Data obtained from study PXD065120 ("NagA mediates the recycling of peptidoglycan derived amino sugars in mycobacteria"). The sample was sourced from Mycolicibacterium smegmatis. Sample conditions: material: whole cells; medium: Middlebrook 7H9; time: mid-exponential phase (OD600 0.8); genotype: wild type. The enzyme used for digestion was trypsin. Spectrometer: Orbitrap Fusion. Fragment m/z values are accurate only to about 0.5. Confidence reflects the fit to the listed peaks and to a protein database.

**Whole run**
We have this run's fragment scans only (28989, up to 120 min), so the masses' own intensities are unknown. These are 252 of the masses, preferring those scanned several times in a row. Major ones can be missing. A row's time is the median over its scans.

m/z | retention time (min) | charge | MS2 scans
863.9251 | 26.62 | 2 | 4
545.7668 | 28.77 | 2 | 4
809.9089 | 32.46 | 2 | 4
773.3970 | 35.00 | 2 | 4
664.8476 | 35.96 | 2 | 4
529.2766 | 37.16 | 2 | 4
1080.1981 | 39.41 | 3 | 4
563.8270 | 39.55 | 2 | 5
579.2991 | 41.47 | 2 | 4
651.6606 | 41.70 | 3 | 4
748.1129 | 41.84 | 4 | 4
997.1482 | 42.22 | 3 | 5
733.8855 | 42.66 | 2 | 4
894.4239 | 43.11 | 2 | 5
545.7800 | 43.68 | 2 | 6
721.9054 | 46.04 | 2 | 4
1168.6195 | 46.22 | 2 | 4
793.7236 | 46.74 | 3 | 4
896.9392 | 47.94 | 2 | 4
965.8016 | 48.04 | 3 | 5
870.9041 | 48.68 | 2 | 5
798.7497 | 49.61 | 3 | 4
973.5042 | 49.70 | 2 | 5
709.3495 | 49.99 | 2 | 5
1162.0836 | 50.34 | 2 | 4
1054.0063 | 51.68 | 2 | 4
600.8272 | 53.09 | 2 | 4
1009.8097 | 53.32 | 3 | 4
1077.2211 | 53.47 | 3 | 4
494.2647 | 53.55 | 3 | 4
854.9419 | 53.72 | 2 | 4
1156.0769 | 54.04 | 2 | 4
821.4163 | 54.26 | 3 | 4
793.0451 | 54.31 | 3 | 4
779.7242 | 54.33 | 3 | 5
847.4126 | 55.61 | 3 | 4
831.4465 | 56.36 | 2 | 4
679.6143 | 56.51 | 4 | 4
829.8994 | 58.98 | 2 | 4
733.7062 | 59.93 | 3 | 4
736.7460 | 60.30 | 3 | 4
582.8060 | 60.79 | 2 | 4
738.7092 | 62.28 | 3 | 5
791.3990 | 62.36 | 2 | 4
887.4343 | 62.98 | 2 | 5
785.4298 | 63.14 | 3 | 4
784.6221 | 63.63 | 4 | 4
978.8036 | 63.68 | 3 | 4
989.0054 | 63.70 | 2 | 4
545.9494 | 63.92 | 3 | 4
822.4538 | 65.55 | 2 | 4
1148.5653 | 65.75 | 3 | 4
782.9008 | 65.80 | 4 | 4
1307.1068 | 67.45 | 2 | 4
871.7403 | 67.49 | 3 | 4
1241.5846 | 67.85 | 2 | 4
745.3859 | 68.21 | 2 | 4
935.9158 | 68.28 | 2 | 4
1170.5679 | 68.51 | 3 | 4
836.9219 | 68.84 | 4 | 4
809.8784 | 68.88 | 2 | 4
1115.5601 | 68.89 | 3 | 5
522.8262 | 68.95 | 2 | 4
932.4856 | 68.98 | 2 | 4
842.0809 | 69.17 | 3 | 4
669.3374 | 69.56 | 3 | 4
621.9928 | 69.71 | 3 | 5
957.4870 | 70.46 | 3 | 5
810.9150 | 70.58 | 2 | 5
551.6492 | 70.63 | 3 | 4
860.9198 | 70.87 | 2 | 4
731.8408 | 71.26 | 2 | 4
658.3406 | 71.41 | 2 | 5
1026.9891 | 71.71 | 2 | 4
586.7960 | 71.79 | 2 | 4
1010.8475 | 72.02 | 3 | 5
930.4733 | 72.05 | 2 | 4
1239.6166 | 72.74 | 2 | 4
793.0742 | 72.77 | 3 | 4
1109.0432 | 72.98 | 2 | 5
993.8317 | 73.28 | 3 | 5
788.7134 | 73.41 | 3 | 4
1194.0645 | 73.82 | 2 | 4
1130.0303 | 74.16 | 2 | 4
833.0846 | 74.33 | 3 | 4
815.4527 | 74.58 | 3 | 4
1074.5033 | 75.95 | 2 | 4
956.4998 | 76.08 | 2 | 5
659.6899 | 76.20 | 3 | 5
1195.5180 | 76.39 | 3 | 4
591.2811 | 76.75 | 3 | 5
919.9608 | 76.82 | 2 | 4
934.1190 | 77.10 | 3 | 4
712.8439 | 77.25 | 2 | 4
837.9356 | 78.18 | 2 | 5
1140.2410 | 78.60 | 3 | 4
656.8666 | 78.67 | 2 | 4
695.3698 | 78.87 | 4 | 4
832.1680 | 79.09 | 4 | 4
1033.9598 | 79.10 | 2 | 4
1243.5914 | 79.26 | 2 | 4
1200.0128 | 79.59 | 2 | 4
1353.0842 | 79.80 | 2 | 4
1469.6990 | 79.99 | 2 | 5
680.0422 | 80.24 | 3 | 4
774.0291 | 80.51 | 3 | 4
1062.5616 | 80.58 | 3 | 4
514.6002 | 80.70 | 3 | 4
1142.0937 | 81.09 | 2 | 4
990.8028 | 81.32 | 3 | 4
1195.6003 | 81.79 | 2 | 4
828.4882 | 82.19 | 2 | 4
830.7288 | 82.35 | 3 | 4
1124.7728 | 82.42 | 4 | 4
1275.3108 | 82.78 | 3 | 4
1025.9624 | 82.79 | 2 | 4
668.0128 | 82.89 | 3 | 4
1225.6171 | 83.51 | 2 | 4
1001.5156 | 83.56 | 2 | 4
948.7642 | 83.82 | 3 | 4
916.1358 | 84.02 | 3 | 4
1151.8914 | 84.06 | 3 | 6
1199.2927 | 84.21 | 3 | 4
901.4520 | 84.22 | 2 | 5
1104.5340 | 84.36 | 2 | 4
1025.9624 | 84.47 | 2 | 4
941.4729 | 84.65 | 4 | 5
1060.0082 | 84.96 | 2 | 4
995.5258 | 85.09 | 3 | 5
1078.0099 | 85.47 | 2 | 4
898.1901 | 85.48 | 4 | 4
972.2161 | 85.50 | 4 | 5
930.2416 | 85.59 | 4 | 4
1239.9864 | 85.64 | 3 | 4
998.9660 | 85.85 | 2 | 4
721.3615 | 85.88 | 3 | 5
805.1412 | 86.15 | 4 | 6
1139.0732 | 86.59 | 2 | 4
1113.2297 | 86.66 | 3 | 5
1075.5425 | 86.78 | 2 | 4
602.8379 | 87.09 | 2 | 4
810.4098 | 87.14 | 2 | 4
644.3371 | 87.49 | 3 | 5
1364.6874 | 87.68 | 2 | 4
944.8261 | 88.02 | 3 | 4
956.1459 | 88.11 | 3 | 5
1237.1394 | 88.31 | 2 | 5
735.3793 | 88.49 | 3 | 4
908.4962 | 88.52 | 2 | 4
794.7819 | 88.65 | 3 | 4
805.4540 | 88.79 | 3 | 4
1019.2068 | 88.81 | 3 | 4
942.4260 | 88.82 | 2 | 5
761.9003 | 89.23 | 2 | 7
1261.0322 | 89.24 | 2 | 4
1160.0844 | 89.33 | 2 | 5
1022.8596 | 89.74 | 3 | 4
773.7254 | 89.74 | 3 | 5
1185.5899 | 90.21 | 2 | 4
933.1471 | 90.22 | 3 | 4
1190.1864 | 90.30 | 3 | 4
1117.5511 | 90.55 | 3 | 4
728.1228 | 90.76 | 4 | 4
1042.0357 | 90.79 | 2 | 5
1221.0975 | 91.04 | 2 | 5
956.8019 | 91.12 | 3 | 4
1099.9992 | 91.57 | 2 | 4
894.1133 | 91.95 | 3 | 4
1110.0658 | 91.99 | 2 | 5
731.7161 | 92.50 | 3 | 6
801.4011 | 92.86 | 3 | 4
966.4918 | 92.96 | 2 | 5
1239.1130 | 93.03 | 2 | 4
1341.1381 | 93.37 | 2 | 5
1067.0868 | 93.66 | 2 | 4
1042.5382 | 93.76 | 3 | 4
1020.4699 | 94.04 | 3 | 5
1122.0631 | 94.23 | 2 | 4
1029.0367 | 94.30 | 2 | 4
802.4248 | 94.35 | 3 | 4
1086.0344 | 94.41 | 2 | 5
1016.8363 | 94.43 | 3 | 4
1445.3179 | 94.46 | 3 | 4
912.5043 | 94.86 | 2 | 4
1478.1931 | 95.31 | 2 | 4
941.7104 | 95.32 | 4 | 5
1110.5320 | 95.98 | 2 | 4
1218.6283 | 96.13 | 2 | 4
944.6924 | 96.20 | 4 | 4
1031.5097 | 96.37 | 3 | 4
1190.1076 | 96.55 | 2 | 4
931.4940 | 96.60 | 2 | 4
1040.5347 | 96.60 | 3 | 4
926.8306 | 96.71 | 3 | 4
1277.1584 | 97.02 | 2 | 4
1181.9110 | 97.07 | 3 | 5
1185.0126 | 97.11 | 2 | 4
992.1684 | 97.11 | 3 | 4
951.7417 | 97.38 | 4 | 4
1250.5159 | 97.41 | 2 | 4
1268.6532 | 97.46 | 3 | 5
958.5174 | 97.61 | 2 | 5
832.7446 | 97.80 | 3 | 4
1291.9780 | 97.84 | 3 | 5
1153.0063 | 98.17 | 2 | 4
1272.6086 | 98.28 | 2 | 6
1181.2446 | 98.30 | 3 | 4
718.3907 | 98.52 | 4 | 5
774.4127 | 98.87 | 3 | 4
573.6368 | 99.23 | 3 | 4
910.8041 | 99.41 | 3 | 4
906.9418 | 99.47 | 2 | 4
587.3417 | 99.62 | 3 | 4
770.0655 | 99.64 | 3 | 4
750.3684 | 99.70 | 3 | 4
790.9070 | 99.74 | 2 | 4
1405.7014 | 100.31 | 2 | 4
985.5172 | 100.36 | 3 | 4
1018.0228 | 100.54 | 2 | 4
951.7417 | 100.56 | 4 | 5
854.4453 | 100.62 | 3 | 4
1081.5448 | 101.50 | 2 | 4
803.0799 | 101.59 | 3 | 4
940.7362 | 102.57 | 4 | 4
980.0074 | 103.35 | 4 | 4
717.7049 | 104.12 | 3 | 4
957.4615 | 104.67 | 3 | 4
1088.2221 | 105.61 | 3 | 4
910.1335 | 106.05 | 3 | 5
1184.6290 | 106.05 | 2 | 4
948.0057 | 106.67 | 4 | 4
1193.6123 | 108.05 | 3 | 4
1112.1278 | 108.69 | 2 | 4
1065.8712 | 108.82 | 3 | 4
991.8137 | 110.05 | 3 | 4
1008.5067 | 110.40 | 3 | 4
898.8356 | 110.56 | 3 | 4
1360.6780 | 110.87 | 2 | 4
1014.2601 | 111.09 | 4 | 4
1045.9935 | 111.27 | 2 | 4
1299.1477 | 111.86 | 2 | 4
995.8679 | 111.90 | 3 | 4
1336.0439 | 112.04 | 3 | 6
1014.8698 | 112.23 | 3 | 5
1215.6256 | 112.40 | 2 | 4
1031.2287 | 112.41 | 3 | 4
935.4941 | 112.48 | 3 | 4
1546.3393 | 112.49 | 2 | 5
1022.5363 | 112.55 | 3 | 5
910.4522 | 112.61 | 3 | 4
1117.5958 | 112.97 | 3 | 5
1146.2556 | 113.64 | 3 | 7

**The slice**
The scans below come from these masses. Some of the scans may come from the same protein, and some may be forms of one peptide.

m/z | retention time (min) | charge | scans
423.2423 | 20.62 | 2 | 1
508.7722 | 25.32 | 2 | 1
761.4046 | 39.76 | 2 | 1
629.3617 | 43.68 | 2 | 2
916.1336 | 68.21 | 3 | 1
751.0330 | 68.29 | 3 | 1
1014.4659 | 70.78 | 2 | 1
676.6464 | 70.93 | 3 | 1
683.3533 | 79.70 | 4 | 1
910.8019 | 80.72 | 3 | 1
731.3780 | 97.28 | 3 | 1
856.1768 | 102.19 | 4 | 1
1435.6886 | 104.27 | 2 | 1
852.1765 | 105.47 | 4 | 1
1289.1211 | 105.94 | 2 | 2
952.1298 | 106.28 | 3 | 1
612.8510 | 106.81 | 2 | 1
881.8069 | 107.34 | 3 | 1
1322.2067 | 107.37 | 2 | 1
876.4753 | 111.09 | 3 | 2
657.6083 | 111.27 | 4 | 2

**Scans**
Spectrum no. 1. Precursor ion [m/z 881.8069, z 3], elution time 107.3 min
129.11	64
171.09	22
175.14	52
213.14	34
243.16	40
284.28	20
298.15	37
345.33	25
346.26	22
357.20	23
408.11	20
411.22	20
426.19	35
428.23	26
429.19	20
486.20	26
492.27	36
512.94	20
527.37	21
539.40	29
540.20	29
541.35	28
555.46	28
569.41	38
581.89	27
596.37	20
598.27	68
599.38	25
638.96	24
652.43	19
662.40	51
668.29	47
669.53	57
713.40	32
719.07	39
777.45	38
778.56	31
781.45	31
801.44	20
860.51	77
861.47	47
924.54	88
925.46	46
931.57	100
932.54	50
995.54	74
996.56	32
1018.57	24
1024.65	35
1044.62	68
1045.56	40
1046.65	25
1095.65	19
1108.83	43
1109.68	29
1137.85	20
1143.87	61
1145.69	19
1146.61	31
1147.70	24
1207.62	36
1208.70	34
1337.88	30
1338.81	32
Annotation: 175.14 y1+, 345.33 y3+, 492.27 y4+, 662.40 y6+, 777.45 y7+, 924.54 y8+, 995.54 y9+, 1207.62 y11+, 243.16 b2+, 668.29 b6+, 781.45 b7+, 512.94 b9++, 569.41 b10++, 669.53 b12++, 719.07 b13++, 860.51 b16++, 801.44 y22+++ or y15-H2O++, 925.46 y8+ isotope, 996.56 y9+ isotope, 1208.70 y11+ isotope
Call: LEKPEAIENLEAVVLAFDAVM[Oxidation]VAR
Assignment confidence: 0.99
Close rivals: n/a

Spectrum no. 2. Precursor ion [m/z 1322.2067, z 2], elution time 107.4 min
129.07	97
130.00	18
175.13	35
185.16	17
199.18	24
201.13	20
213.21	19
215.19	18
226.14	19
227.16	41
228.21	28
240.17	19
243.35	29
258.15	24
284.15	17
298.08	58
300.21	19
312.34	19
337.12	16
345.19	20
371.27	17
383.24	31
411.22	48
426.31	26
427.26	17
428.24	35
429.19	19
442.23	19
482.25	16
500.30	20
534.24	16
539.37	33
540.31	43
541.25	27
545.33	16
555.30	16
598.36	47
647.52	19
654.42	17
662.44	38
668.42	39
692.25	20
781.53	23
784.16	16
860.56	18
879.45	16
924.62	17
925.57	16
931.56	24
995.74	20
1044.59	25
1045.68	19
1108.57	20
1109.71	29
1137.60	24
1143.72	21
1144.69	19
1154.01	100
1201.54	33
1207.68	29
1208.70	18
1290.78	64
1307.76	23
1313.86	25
The same neutral mass as scan 1, in a different charge state and at about the same time. The peaks in common include that scan's b6+, b7+, b16++, y1+, y3+, y6+, y8+ and y11+.
Annotation: 175.13 y1+, 345.19 y3+, 662.44 y6+, 924.62 y8+, 1108.57 y10+, 1207.68 y11+, 1201.54 y22++, 371.27 b3+, 668.42 b6+, 781.53 b7+, 1137.60 b10+, 860.56 b16++, 215.19 a2+, 1109.71 a10+, 1208.70 y11+ isotope
Call: LEKPEAIENLEAVVLAFDAVM[Oxidation]VAR
Assignment confidence: 0.98
Close rivals: n/a

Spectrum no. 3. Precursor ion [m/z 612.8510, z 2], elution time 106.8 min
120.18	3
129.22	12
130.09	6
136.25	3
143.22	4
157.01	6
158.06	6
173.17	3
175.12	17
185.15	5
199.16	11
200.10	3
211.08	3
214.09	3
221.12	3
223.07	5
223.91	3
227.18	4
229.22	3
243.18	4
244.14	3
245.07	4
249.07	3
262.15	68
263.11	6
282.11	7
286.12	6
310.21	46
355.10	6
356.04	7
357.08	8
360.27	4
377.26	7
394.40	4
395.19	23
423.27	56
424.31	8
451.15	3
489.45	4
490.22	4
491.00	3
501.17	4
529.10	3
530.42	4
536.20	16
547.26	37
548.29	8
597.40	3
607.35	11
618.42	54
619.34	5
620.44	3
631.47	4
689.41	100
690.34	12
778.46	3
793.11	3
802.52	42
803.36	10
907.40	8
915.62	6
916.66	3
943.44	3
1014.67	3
Annotation: 175.12 y1+, 262.15 y2+, 377.26 y3+, 490.22 y4+, 547.26 y5+, 618.42 y6+, 689.41 y7+, 802.52 y8+, 915.62 y9+, 1014.67 y10+, 211.08 b2+, 310.21 b3+, 423.27 b4+, 536.20 b5+, 607.35 b6+, 158.06 y1-NH3+, 245.07 y2-NH3+, 282.11 a3+, 395.19 a4+, 424.31 b4+ isotope, 548.29 y5+ isotope, 619.34 y6+ isotope, 690.34 y7+ isotope, 803.36 y8+ isotope, 916.66 y9+ isotope
Call: [Gln->pyro-Glu]-QVVILAAGLDSR
Assignment confidence: 0.50
Close rivals: [Gln->pyro-Glu]-QVVLLAAGLDSR 0.50

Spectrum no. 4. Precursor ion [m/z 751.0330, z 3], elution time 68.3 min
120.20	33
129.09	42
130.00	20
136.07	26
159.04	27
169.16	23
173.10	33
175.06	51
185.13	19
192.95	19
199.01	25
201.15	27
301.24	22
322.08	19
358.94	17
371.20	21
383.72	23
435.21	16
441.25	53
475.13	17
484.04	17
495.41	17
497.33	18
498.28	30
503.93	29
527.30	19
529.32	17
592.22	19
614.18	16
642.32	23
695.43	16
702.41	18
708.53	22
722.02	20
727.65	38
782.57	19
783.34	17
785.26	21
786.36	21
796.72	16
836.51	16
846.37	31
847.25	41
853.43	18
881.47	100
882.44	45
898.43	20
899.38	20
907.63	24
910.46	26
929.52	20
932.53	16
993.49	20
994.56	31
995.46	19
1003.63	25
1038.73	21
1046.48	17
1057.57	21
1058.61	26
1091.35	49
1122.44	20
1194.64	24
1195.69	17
Annotation: 175.06 y1+, 322.08 y2+, 435.21 y3+, 853.43 y7+, 910.46 y8+, 1057.57 y9+, 529.32 y9++, 495.41 b5+, 695.43 b7+, 383.72 b8++, 881.47 b9+, 441.25 b9++, 994.56 b10+, 1194.64 b12+, 120.20 imm(F), 882.44 b9+ isotope, 995.46 b10+ isotope, 1195.69 b12+ isotope
Call: LGRPAAEADLAEFGM[Oxidation]DGVLM[Oxidation]R
Assignment confidence: 0.99
Close rivals: n/a

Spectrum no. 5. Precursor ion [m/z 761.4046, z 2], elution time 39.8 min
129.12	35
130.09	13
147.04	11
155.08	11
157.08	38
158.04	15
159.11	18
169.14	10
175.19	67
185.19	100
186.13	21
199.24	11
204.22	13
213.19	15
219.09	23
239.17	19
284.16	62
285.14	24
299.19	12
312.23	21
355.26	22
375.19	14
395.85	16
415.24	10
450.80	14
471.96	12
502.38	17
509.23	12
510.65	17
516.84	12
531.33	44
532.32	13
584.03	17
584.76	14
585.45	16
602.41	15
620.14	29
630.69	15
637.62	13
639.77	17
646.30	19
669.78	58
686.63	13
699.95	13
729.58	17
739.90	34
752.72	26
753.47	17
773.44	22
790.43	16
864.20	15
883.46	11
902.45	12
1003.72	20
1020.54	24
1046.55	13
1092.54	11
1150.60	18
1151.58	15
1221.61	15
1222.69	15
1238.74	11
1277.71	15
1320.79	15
Annotation: 175.19 y1+, 531.33 y4+, 646.30 y5+, 790.43 y7+, 395.85 y7++, 1020.54 y9+, 1238.74 y11+, 669.78 y12++, 185.19 b2+, 284.16 b3+, 355.26 b4+, 502.38 b5+, 1092.54 b11+, 773.44 y7-NH3+, 902.45 y8-NH3+, 1150.60 y10-NH3+, 1221.61 y11-NH3+, 585.45 b6-H2O+, 157.08 a2+, 752.72 parent-H2O++, 532.32 y4+ isotope, 1151.58 y10-NH3+ isotope
Call: ALVAFTQ[Deamidated]SGDTVRR
Assignment confidence: 0.99
Close rivals: n/a

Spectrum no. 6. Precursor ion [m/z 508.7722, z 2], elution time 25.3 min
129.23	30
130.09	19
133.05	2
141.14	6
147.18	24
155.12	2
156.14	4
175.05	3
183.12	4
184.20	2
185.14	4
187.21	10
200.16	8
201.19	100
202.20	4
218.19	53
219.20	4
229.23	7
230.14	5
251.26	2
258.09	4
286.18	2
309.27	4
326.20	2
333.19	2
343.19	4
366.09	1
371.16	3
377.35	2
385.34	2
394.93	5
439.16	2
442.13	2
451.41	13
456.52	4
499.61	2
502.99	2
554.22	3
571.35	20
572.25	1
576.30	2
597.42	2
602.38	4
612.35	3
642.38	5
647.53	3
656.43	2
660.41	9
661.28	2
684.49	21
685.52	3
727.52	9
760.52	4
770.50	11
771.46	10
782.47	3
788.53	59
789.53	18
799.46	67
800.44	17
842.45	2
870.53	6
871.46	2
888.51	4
Annotation: 147.18 y1+, 218.19 y2+, 333.19 y3+, 602.38 y5+, 788.53 y7+, 394.93 y7++, 451.41 y8++, 229.23 b2+, 286.18 b3+, 571.35 b5+, 684.49 b6+, 799.46 b7+, 870.53 b8+, 129.23 y1-H2O+, 200.16 y2-H2O+, 770.50 y7-H2O+, 782.47 b7-NH3+, 201.19 a2+, 656.43 a6+, 572.25 b5+ isotope, 685.52 b6+ isotope, 789.53 y7+ isotope, 800.44 b7+ isotope, 871.46 b8+ isotope
Call: DIGERLDAK
Assignment confidence: 0.99
Close rivals: n/a

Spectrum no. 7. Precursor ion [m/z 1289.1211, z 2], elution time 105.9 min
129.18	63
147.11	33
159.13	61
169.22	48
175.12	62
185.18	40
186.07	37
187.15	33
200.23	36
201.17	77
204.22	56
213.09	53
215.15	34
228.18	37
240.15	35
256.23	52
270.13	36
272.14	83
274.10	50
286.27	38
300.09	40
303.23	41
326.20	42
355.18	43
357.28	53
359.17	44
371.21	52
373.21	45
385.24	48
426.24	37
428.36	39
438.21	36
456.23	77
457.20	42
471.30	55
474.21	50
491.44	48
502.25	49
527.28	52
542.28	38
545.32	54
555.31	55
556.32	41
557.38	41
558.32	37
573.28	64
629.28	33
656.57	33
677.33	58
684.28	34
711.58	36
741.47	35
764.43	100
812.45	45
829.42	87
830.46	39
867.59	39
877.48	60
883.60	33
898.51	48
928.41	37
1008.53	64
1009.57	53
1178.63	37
Annotation: 147.11 y1+, 204.22 y2+, 303.23 y3+, 491.44 y5+, 677.33 y7+, 764.43 y8+, 877.48 y9+, 1008.53 y10+, 1178.63 y12+, 711.58 y15++, 201.17 b2+, 272.14 b3+, 359.17 b4+, 474.21 b5+, 573.28 b6+, 829.42 b9+, 928.41 b10+, 129.18 y1-H2O+, 456.23 b5-H2O+, 555.31 b6-H2O+, 830.46 b9+ isotope
Call: AEASDVANAVLDGADAVMLSGETSVGK
Assignment confidence: 0.99
Close rivals: n/a

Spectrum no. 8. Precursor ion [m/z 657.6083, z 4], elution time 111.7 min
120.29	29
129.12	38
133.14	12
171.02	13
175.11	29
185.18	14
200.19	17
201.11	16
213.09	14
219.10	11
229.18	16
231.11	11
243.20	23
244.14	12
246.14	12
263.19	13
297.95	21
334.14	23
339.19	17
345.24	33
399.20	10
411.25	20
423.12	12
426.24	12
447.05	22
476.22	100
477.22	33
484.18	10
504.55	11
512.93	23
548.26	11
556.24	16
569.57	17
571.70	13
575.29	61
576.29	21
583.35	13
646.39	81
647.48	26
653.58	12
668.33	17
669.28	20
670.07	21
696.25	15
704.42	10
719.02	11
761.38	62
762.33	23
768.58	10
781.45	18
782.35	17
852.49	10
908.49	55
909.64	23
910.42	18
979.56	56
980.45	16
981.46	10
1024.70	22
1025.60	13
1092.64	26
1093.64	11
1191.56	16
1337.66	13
Against scan 2, the neutral mass is about 15.99 Da lighter. The peaks in common include that scan's b6+, b7+, y1+ and y3+. Shifted by that mass: that scan's y6+ to 646.39, y8+ to 908.49, y10+ to 1092.64.
Annotation: 175.11 y1+, 246.14 y2+, 345.24 y3+, 476.22 y4+, 575.29 y5+, 646.39 y6+, 761.38 y7+, 908.49 y8+, 979.56 y9+, 1092.64 y10+, 243.20 b2+, 668.33 b6+, 781.45 b7+, 512.93 b9++, 569.57 b10++, 1337.66 b12+, 669.28 b12++, 719.02 b13++, 768.58 b14++, 229.18 y2-NH3+, 1191.56 b22++ or y11+, 477.22 y4+ isotope, 576.29 y5+ isotope, 647.48 y6+ isotope, 762.33 y7+ isotope, 909.64 y8+ isotope, 1093.64 y10+ isotope
Call: LEKPEAIENLEAVVLAFDAVMVAR
Assignment confidence: 0.99
Close rivals: n/a

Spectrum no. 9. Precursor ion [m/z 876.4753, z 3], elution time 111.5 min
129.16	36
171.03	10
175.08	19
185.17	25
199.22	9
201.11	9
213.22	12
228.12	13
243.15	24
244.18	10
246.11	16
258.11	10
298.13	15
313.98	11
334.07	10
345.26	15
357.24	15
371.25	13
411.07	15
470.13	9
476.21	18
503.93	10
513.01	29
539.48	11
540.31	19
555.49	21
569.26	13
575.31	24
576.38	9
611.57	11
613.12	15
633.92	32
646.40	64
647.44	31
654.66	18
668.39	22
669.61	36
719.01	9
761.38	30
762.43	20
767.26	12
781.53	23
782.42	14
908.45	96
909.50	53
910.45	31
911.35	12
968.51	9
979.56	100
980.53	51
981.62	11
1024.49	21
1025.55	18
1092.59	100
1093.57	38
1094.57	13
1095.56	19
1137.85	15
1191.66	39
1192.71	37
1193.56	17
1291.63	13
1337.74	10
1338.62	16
Same neutral mass as scan 8, at another charge and at about the same time. Recurring here: that scan's y3+, y4+, y5+, y6+, y7+, y8+, y9+ and y10+.
Annotation: 175.08 y1+, 246.11 y2+, 345.26 y3+, 476.21 y4+, 575.31 y5+, 646.40 y6+, 761.38 y7+, 908.45 y8+, 979.56 y9+, 1092.59 y10+, 1191.66 y11+, 243.15 b2+, 371.25 b3+, 668.39 b6+, 781.53 b7+, 1024.49 b9+, 513.01 b9++, 633.92 b11++, 1337.74 b12+, 669.61 b12++, 719.01 b13++, 228.12 y2-H2O+, 569.26 b10++ or a5+, 576.38 y5+ isotope, 647.44 y6+ isotope, 782.42 b7+ isotope, 909.50 y8+ isotope, 1093.57 y10+ isotope
Call: LEKPEAIENLEAVVLAFDAVMVAR
Assignment confidence: 0.99
Close rivals: n/a

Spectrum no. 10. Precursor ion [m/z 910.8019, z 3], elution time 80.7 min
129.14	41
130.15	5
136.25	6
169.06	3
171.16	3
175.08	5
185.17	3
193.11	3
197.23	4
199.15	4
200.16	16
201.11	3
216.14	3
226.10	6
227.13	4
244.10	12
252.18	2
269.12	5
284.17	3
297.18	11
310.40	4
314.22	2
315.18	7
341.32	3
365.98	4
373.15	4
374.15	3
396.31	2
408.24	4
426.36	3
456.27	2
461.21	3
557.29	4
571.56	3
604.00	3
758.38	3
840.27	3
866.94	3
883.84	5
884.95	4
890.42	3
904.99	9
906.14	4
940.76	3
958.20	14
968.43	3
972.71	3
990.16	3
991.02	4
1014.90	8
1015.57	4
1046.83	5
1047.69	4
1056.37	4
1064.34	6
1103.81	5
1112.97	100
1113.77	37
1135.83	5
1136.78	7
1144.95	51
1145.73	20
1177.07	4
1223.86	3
Annotation: 175.08 y1+, 373.15 y3+, 972.71 y8+, 990.16 y17++, 1144.95 y20++, 244.10 b2+, 315.18 b3+, 226.10 b2-H2O+, 297.18 b3-H2O+, 216.14 a2+
Call: ENAKPVIVATQMLESM[Oxidation]IENSRPTR
Assignment confidence: 0.65
Close rivals: ENAKPVIVATQM[Oxidation]LESMIENSRPTR 0.30

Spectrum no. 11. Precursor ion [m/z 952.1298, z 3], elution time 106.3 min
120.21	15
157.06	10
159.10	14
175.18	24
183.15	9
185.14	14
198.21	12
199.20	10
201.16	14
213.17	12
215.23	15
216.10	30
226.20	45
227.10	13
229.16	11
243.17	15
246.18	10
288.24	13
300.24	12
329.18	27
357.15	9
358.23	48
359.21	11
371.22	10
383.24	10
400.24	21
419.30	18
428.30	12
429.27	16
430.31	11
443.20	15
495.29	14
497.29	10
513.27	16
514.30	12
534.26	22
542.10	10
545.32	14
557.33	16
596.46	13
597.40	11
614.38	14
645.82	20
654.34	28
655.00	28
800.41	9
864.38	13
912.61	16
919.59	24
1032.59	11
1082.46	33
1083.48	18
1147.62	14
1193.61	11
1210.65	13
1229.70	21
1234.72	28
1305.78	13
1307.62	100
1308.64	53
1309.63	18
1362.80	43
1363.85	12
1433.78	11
Annotation: 175.18 y1+, 288.24 y2+, 419.30 y3+, 534.26 y4+, 864.38 y7+, 1082.46 y9+, 1210.65 y10+, 1307.62 y11+, 654.34 y11++, 216.10 b2+, 329.18 b3+, 400.24 b4+, 513.27 b5+, 614.38 b6+, 800.41 b7+, 383.24 b4-NH3+, 495.29 b5-H2O+, 120.21 imm(F), 159.10 imm(W), 1083.48 y9+ isotope, 1308.64 y11+ isotope
Call: SQLALTWGTETFIVPQMSNTDDMIR
Assignment confidence: 0.99
Close rivals: n/a

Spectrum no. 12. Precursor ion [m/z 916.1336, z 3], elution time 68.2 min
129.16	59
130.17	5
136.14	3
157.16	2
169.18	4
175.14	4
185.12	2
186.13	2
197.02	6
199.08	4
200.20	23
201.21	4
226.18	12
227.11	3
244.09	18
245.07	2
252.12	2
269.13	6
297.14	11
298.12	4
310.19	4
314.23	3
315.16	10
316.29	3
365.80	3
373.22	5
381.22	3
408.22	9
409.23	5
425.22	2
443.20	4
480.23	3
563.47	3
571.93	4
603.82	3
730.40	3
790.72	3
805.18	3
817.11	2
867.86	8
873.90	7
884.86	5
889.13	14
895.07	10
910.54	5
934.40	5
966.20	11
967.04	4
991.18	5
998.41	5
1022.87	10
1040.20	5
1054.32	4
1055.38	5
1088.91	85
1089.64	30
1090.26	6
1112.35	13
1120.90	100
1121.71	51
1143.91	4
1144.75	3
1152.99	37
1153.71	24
Annotation: 175.14 y1+, 373.22 y3+, 730.40 y6+, 1152.99 y20++, 244.09 b2+, 315.16 b3+, 443.20 b4+, 157.16 y1-H2O+, 226.18 b2-H2O+, 297.14 b3-H2O+, 425.22 b4-H2O+
Call: ENAKPVIVATQM[Oxidation]LESM[Oxidation]IENSRPTR
Assignment confidence: 0.90
Close rivals: n/a

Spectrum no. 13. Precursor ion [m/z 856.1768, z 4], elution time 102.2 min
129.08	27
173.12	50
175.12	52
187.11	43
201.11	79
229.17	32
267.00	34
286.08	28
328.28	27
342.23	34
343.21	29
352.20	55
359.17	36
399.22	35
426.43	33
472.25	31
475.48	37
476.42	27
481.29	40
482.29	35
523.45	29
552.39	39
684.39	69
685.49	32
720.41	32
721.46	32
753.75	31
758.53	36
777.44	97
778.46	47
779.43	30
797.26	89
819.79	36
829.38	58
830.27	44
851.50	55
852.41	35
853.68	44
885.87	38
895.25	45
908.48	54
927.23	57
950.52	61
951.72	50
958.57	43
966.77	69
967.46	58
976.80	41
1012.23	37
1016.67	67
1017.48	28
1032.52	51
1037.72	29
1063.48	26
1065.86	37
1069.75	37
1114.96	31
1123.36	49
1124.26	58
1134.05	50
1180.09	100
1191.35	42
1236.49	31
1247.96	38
Relative to scan 7, the neutral mass is about 844.45 Da heavier. Shared peaks include scan 7's b2+, b4+ and b9+. Moved by the same mass, divided by the ion's charge: scan 7's y15++ to 1134.05 (y22++ here).
Annotation: 175.12 y1+, 684.39 y6+, 1032.52 y9+, 927.23 y17++, 976.80 y18++, 1012.23 y19++, 1069.75 y20++, 1134.05 y22++, 1191.35 y23++, 1247.96 y24++, 201.11 b2+, 359.17 b4+, 829.38 b9+, 328.28 y3-NH3+, 173.12 a2+, 685.49 y6+ isotope
Call: AEASDVANAVLDGADAVM[Oxidation]LSGETSVGKYPLEAVR
Assignment confidence: 0.99
Close rivals: n/a

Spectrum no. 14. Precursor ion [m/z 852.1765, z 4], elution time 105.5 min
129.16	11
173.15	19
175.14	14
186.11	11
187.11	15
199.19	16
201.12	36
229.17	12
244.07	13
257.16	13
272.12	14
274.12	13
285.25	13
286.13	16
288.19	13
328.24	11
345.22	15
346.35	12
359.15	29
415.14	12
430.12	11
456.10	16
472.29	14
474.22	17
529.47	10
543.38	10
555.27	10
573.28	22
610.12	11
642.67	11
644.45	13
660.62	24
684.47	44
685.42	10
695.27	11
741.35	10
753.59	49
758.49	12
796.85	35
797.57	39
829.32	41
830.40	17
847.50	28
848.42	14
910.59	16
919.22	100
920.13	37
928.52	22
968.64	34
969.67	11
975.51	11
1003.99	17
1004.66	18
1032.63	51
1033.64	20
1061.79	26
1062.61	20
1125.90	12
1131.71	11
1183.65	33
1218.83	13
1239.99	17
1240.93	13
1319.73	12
Against scan 13, the neutral mass is about 16.00 Da lighter. The peaks in common include scan 13's b2+, b4+, b9+, y1+, y6+ and y9+. Moved by the same mass, divided by the ion's charge: scan 13's y17++ to 919.22, y18++ to 968.64, y19++ to 1003.99, y20++ to 1061.79, y22++ to 1125.90.
Annotation: 175.14 y1+, 274.12 y2+, 345.22 y3+, 684.47 y6+, 847.50 y7+, 975.51 y8+, 1032.63 y9+, 1131.71 y10+, 1218.83 y11+, 610.12 y11++, 1319.73 y12+, 660.62 y12++, 753.59 y14++, 796.85 y15++, 919.22 y17++, 968.64 y18++, 1003.99 y19++, 1061.79 y20++, 1125.90 y22++, 1239.99 y24++, 201.12 b2+, 272.12 b3+, 359.15 b4+, 573.28 b6+, 644.45 b7+, 758.49 b8+, 829.32 b9+, 928.52 b10+, 257.16 y2-NH3+, 328.24 y3-NH3+, 555.27 b6-H2O+, 741.35 b8-NH3+, 244.07 a3+, 173.15 a2+ or y3++, 474.22 b5+ or y4+, 685.42 y6+ isotope, 830.40 b9+ isotope, 848.42 y7+ isotope, 1033.64 y9+ isotope
Call: AEASDVANAVLDGADAVMLSGETSVGKYPLEAVR
Assignment confidence: 0.99
Close rivals: n/a

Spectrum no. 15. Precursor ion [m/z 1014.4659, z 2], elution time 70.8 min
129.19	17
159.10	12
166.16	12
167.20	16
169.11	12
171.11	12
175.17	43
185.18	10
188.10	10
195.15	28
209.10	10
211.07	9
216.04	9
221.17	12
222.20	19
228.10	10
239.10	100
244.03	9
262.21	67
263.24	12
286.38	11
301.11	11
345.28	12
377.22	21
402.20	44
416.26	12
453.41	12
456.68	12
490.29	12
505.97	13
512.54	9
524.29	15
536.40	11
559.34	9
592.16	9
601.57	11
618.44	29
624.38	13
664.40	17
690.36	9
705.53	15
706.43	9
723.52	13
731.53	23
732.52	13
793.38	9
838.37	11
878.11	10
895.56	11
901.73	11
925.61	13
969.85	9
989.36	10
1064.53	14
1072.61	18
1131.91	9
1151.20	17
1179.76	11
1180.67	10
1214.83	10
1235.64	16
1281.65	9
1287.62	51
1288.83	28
Annotation: 175.17 y1+, 345.28 y3+, 416.26 y4+, 624.38 y6+, 723.52 y7+, 838.37 y8+, 925.61 y9+, 1072.61 y10+, 1235.64 y11+, 618.44 y11++, 895.56 y15++, 239.10 b2+, 402.20 b3+, 664.40 b5+, 793.38 b6+, 705.53 y7-H2O+, 221.17 b2-H2O+, 1287.62 b10-H2O+, 211.07 a2+
Call: THYFDEYFSDVAHAGIR
Assignment confidence: 0.99
Close rivals: n/a

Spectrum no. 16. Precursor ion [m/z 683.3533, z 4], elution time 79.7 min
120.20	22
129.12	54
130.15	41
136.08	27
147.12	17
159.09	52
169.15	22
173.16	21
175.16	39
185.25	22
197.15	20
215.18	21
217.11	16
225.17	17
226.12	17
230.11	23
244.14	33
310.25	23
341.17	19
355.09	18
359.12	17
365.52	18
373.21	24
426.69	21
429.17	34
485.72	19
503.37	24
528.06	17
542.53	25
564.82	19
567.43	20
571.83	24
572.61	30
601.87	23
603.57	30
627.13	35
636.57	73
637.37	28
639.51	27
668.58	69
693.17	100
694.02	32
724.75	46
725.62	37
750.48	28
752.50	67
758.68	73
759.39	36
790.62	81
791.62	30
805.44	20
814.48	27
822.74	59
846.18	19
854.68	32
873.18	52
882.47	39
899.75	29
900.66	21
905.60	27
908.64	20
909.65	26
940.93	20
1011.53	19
Against scan 12, this peptide measures about 15.99 Da lighter. Shared peaks include scan 12's b2+, y1+ and y3+.
Annotation: 175.16 y1+, 373.21 y3+, 668.58 y11++, 724.75 y12++, 790.62 y13++, 854.68 y14++, 940.93 y16++, 244.14 b2+, 639.51 b6+, 752.50 b7+, 226.12 b2-H2O+
Call: ENAKPVIVATQMLESM[Oxidation]IENSRPTR
Assignment confidence: 0.99
Close rivals: n/a

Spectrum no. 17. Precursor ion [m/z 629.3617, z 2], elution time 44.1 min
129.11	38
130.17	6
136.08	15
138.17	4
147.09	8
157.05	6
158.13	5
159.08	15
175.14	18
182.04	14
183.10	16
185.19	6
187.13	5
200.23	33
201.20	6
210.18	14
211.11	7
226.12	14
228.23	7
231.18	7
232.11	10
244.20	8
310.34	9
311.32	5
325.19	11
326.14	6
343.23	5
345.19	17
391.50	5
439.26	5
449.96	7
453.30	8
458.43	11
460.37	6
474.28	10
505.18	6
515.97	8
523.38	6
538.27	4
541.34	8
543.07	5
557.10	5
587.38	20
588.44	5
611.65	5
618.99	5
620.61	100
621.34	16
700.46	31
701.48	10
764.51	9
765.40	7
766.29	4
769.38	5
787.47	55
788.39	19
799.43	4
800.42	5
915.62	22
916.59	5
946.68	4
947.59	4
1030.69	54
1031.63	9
Annotation: 175.14 y1+, 232.11 y2+, 345.19 y3+, 474.28 y4+, 587.38 y5+, 700.46 y6+, 787.47 y7+, 915.62 y8+, 458.43 y8++, 1030.69 y9+, 515.97 y9++, 228.23 b2+, 343.23 b3+, 157.05 y1-H2O+, 769.38 y7-H2O+, 210.18 b2-H2O+, 325.19 b3-H2O+, 453.30 b4-H2O+, 541.34 b5-NH3+, 200.23 a2+, 620.61 parent-H2O++, 621.34 parent-NH3++, 588.44 y5+ isotope, 701.48 y6+ isotope, 788.39 y7+ isotope, 916.59 y8+ isotope, 1031.63 y9+ isotope
Call: QVDKSLLELGR
Assignment confidence: 0.99
Close rivals: n/a

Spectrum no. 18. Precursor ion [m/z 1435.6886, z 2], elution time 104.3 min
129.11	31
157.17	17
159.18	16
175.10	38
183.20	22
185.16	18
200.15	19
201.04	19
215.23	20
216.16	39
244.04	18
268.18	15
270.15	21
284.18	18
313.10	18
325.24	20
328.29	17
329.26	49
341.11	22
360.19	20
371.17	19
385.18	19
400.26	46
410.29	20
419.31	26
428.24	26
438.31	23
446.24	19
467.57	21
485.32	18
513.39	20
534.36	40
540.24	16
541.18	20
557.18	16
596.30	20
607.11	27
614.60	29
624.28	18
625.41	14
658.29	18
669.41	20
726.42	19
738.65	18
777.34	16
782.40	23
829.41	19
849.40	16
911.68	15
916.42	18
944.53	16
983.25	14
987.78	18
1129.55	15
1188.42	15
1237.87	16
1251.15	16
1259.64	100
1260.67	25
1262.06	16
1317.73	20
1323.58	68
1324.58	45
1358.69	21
Against scan 11, the neutral mass is about 16.00 Da heavier. Shared peaks include that scan's b2+, b3+, b4+, b5+, y1+, y3+ and y4+. Moved by the same mass: scan 11's y11+ to 1323.58.
Annotation: 175.10 y1+, 419.31 y3+, 534.36 y4+, 1323.58 y11+, 216.16 b2+, 329.26 b3+, 400.26 b4+, 513.39 b5+, 157.17 y1-H2O+, 270.15 y2-H2O+, 596.30 b6-H2O+, 782.40 b7-H2O+, 1317.73 b12-H2O+, 485.32 a5+, 829.41 a8+, 159.18 imm(W), 1324.58 y11+ isotope
Call: SQLALTWGTETFIVPQM[Oxidation]SNTDDMIR
Assignment confidence: 0.90
Close rivals: n/a

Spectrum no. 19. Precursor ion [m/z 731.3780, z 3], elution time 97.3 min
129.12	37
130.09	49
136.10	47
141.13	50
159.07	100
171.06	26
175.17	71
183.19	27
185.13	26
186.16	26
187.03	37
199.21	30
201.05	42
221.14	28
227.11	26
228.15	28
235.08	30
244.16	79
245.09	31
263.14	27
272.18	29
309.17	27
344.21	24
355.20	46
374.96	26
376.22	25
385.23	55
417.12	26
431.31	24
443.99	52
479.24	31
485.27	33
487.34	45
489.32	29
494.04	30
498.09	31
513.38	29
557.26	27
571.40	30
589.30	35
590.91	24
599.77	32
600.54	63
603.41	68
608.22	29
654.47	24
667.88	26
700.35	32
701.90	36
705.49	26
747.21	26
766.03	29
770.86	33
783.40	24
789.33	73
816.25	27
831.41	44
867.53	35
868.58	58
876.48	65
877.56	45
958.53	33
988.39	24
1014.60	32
Annotation: 244.16 y2+, 487.34 y4+, 600.54 y5+, 876.48 y7+, 589.30 y10++, 701.90 y13++, 603.41 b5+, 789.33 b6+, 443.99 b7++, 479.24 b8++, 1014.60 b9+, 129.12 y1-H2O+, 227.11 y2-NH3+, 159.07 imm(W), 877.56 y7+ isotope
Call: AFRLDWPAGTTVFEIDQPK with an M+1 precursor
Assignment confidence: 0.99
Close rivals: n/a

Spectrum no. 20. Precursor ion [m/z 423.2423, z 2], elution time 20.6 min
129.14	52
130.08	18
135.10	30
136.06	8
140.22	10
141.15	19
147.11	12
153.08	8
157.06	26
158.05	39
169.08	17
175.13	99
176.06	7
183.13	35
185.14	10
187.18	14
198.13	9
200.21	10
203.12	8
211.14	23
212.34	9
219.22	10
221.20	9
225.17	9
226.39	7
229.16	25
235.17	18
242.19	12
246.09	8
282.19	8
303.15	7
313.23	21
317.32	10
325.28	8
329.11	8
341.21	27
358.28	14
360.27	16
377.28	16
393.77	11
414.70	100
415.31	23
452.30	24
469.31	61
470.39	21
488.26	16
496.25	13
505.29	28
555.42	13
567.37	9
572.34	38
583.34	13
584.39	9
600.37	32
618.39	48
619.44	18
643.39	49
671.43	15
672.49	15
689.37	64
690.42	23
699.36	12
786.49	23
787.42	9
Annotation: 175.13 y1+, 246.09 y2+, 377.28 y3+, 505.29 y4+, 618.39 y5+, 689.37 y6+, 341.21 b3+, 469.31 b4+, 600.37 b5+, 671.43 b6+, 229.16 y2-NH3+, 488.26 y4-NH3+, 211.14 b2-NH3+, 452.30 b4-NH3+, 583.34 b5-NH3+, 129.14 a1+, 200.21 a2+, 313.23 a3+, 414.70 parent-H2O++, 470.39 b4+ isotope, 619.44 y5+ isotope, 690.42 y6+ isotope
Call: RAIQMAR
Assignment confidence: 0.99
Close rivals: n/a

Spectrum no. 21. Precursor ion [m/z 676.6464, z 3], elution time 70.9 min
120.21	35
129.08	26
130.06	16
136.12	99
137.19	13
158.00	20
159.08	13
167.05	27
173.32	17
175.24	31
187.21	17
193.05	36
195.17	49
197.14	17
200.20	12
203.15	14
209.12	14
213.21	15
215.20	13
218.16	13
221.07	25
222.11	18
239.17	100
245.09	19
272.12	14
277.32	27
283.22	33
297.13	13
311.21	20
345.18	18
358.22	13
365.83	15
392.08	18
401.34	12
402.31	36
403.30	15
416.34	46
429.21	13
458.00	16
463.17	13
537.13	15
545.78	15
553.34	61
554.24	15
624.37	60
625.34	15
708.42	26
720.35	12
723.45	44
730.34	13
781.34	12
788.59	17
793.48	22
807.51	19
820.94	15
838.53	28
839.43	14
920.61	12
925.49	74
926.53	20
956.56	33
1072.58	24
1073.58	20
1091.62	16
Same neutral mass as scan 15, at another charge and at about the same time. Shared peaks include scan 15's y1+, y3+, y4+, y6+, y7+, y8+, y9+ and y10+.
Annotation: 175.24 y1+, 345.18 y3+, 173.32 y3++, 416.34 y4+, 553.34 y5+, 277.32 y5++, 624.37 y6+, 723.45 y7+, 838.53 y8+, 925.49 y9+, 1072.58 y10+, 239.17 b2+, 402.31 b3+, 793.48 b6+, 956.56 b7+, 120.21 imm(F), 136.12 imm(Y), 554.24 y5+ isotope, 625.34 y6+ isotope, 839.43 y8+ isotope, 926.53 y9+ isotope, 1073.58 y10+ isotope
Call: THYFDEYFSDVAHAGIR
Assignment confidence: 0.99
Close rivals: n/a

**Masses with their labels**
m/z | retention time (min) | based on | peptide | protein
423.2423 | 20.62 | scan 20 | RAIQMAR | pyk
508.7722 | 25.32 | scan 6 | DIGERLDAK | pyk
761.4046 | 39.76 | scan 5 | ALVAFTQ[Deamidated]SGDTVRR | pyk
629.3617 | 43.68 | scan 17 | QVDKSLLELGR | pyk
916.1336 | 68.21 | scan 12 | ENAKPVIVATQM[Oxidation]LESM[Oxidation]IENSRPTR | pyk
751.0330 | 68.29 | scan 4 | LGRPAAEADLAEFGM[Oxidation]DGVLM[Oxidation]R | MSMEG_0093
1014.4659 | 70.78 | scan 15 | THYFDEYFSDVAHAGIR | MSMEG_0093
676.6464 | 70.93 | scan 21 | THYFDEYFSDVAHAGIR | MSMEG_0093
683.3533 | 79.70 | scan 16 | ENAKPVIVATQMLESM[Oxidation]IENSRPTR | pyk
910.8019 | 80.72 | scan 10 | ENAKPVIVATQMLESM[Oxidation]IENSRPTR (site uncertain) | pyk
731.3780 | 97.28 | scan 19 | AFRLDWPAGTTVFEIDQPK with an M+1 precursor | MSMEG_0093
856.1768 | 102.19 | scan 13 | AEASDVANAVLDGADAVM[Oxidation]LSGETSVGKYPLEAVR | pyk
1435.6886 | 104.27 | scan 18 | SQLALTWGTETFIVPQM[Oxidation]SNTDDMIR | pyk
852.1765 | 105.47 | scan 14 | AEASDVANAVLDGADAVMLSGETSVGKYPLEAVR | pyk
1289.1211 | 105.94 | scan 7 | AEASDVANAVLDGADAVMLSGETSVGK | pyk
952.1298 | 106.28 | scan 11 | SQLALTWGTETFIVPQMSNTDDMIR | pyk
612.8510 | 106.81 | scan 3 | [Gln->pyro-Glu]-QVVILAAGLDSR (I or L uncertain) | MSMEG_0093 (or a close relative)
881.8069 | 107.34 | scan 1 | LEKPEAIENLEAVVLAFDAVM[Oxidation]VAR | pyk
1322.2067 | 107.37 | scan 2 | LEKPEAIENLEAVVLAFDAVM[Oxidation]VAR | pyk
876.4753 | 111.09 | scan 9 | LEKPEAIENLEAVVLAFDAVMVAR | pyk
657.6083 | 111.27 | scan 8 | LEKPEAIENLEAVVLAFDAVMVAR | pyk

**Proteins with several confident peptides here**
- Scans 1, 2, 5, 6, 7, 8, 9, 10, 11, 12, 13, 14, 16, 17, 18 and 20: 9 peptides of Pyruvate kinase (pyk, I7GAS3). These scans cover residues 219-242, 260-324, 360-382 and 403-438 of its 472 residues.
- Scans 3, 4, 15, 19 and 21: 4 peptides of Putative S-adenosyl-L-methionine-dependent methyltransferase MSMEG_0093 (MSMEG_0093, A0QNM1). These scans cover residues 90-137 and 289-309 of its 317 residues. 1 of the peptides could also come from a close relative.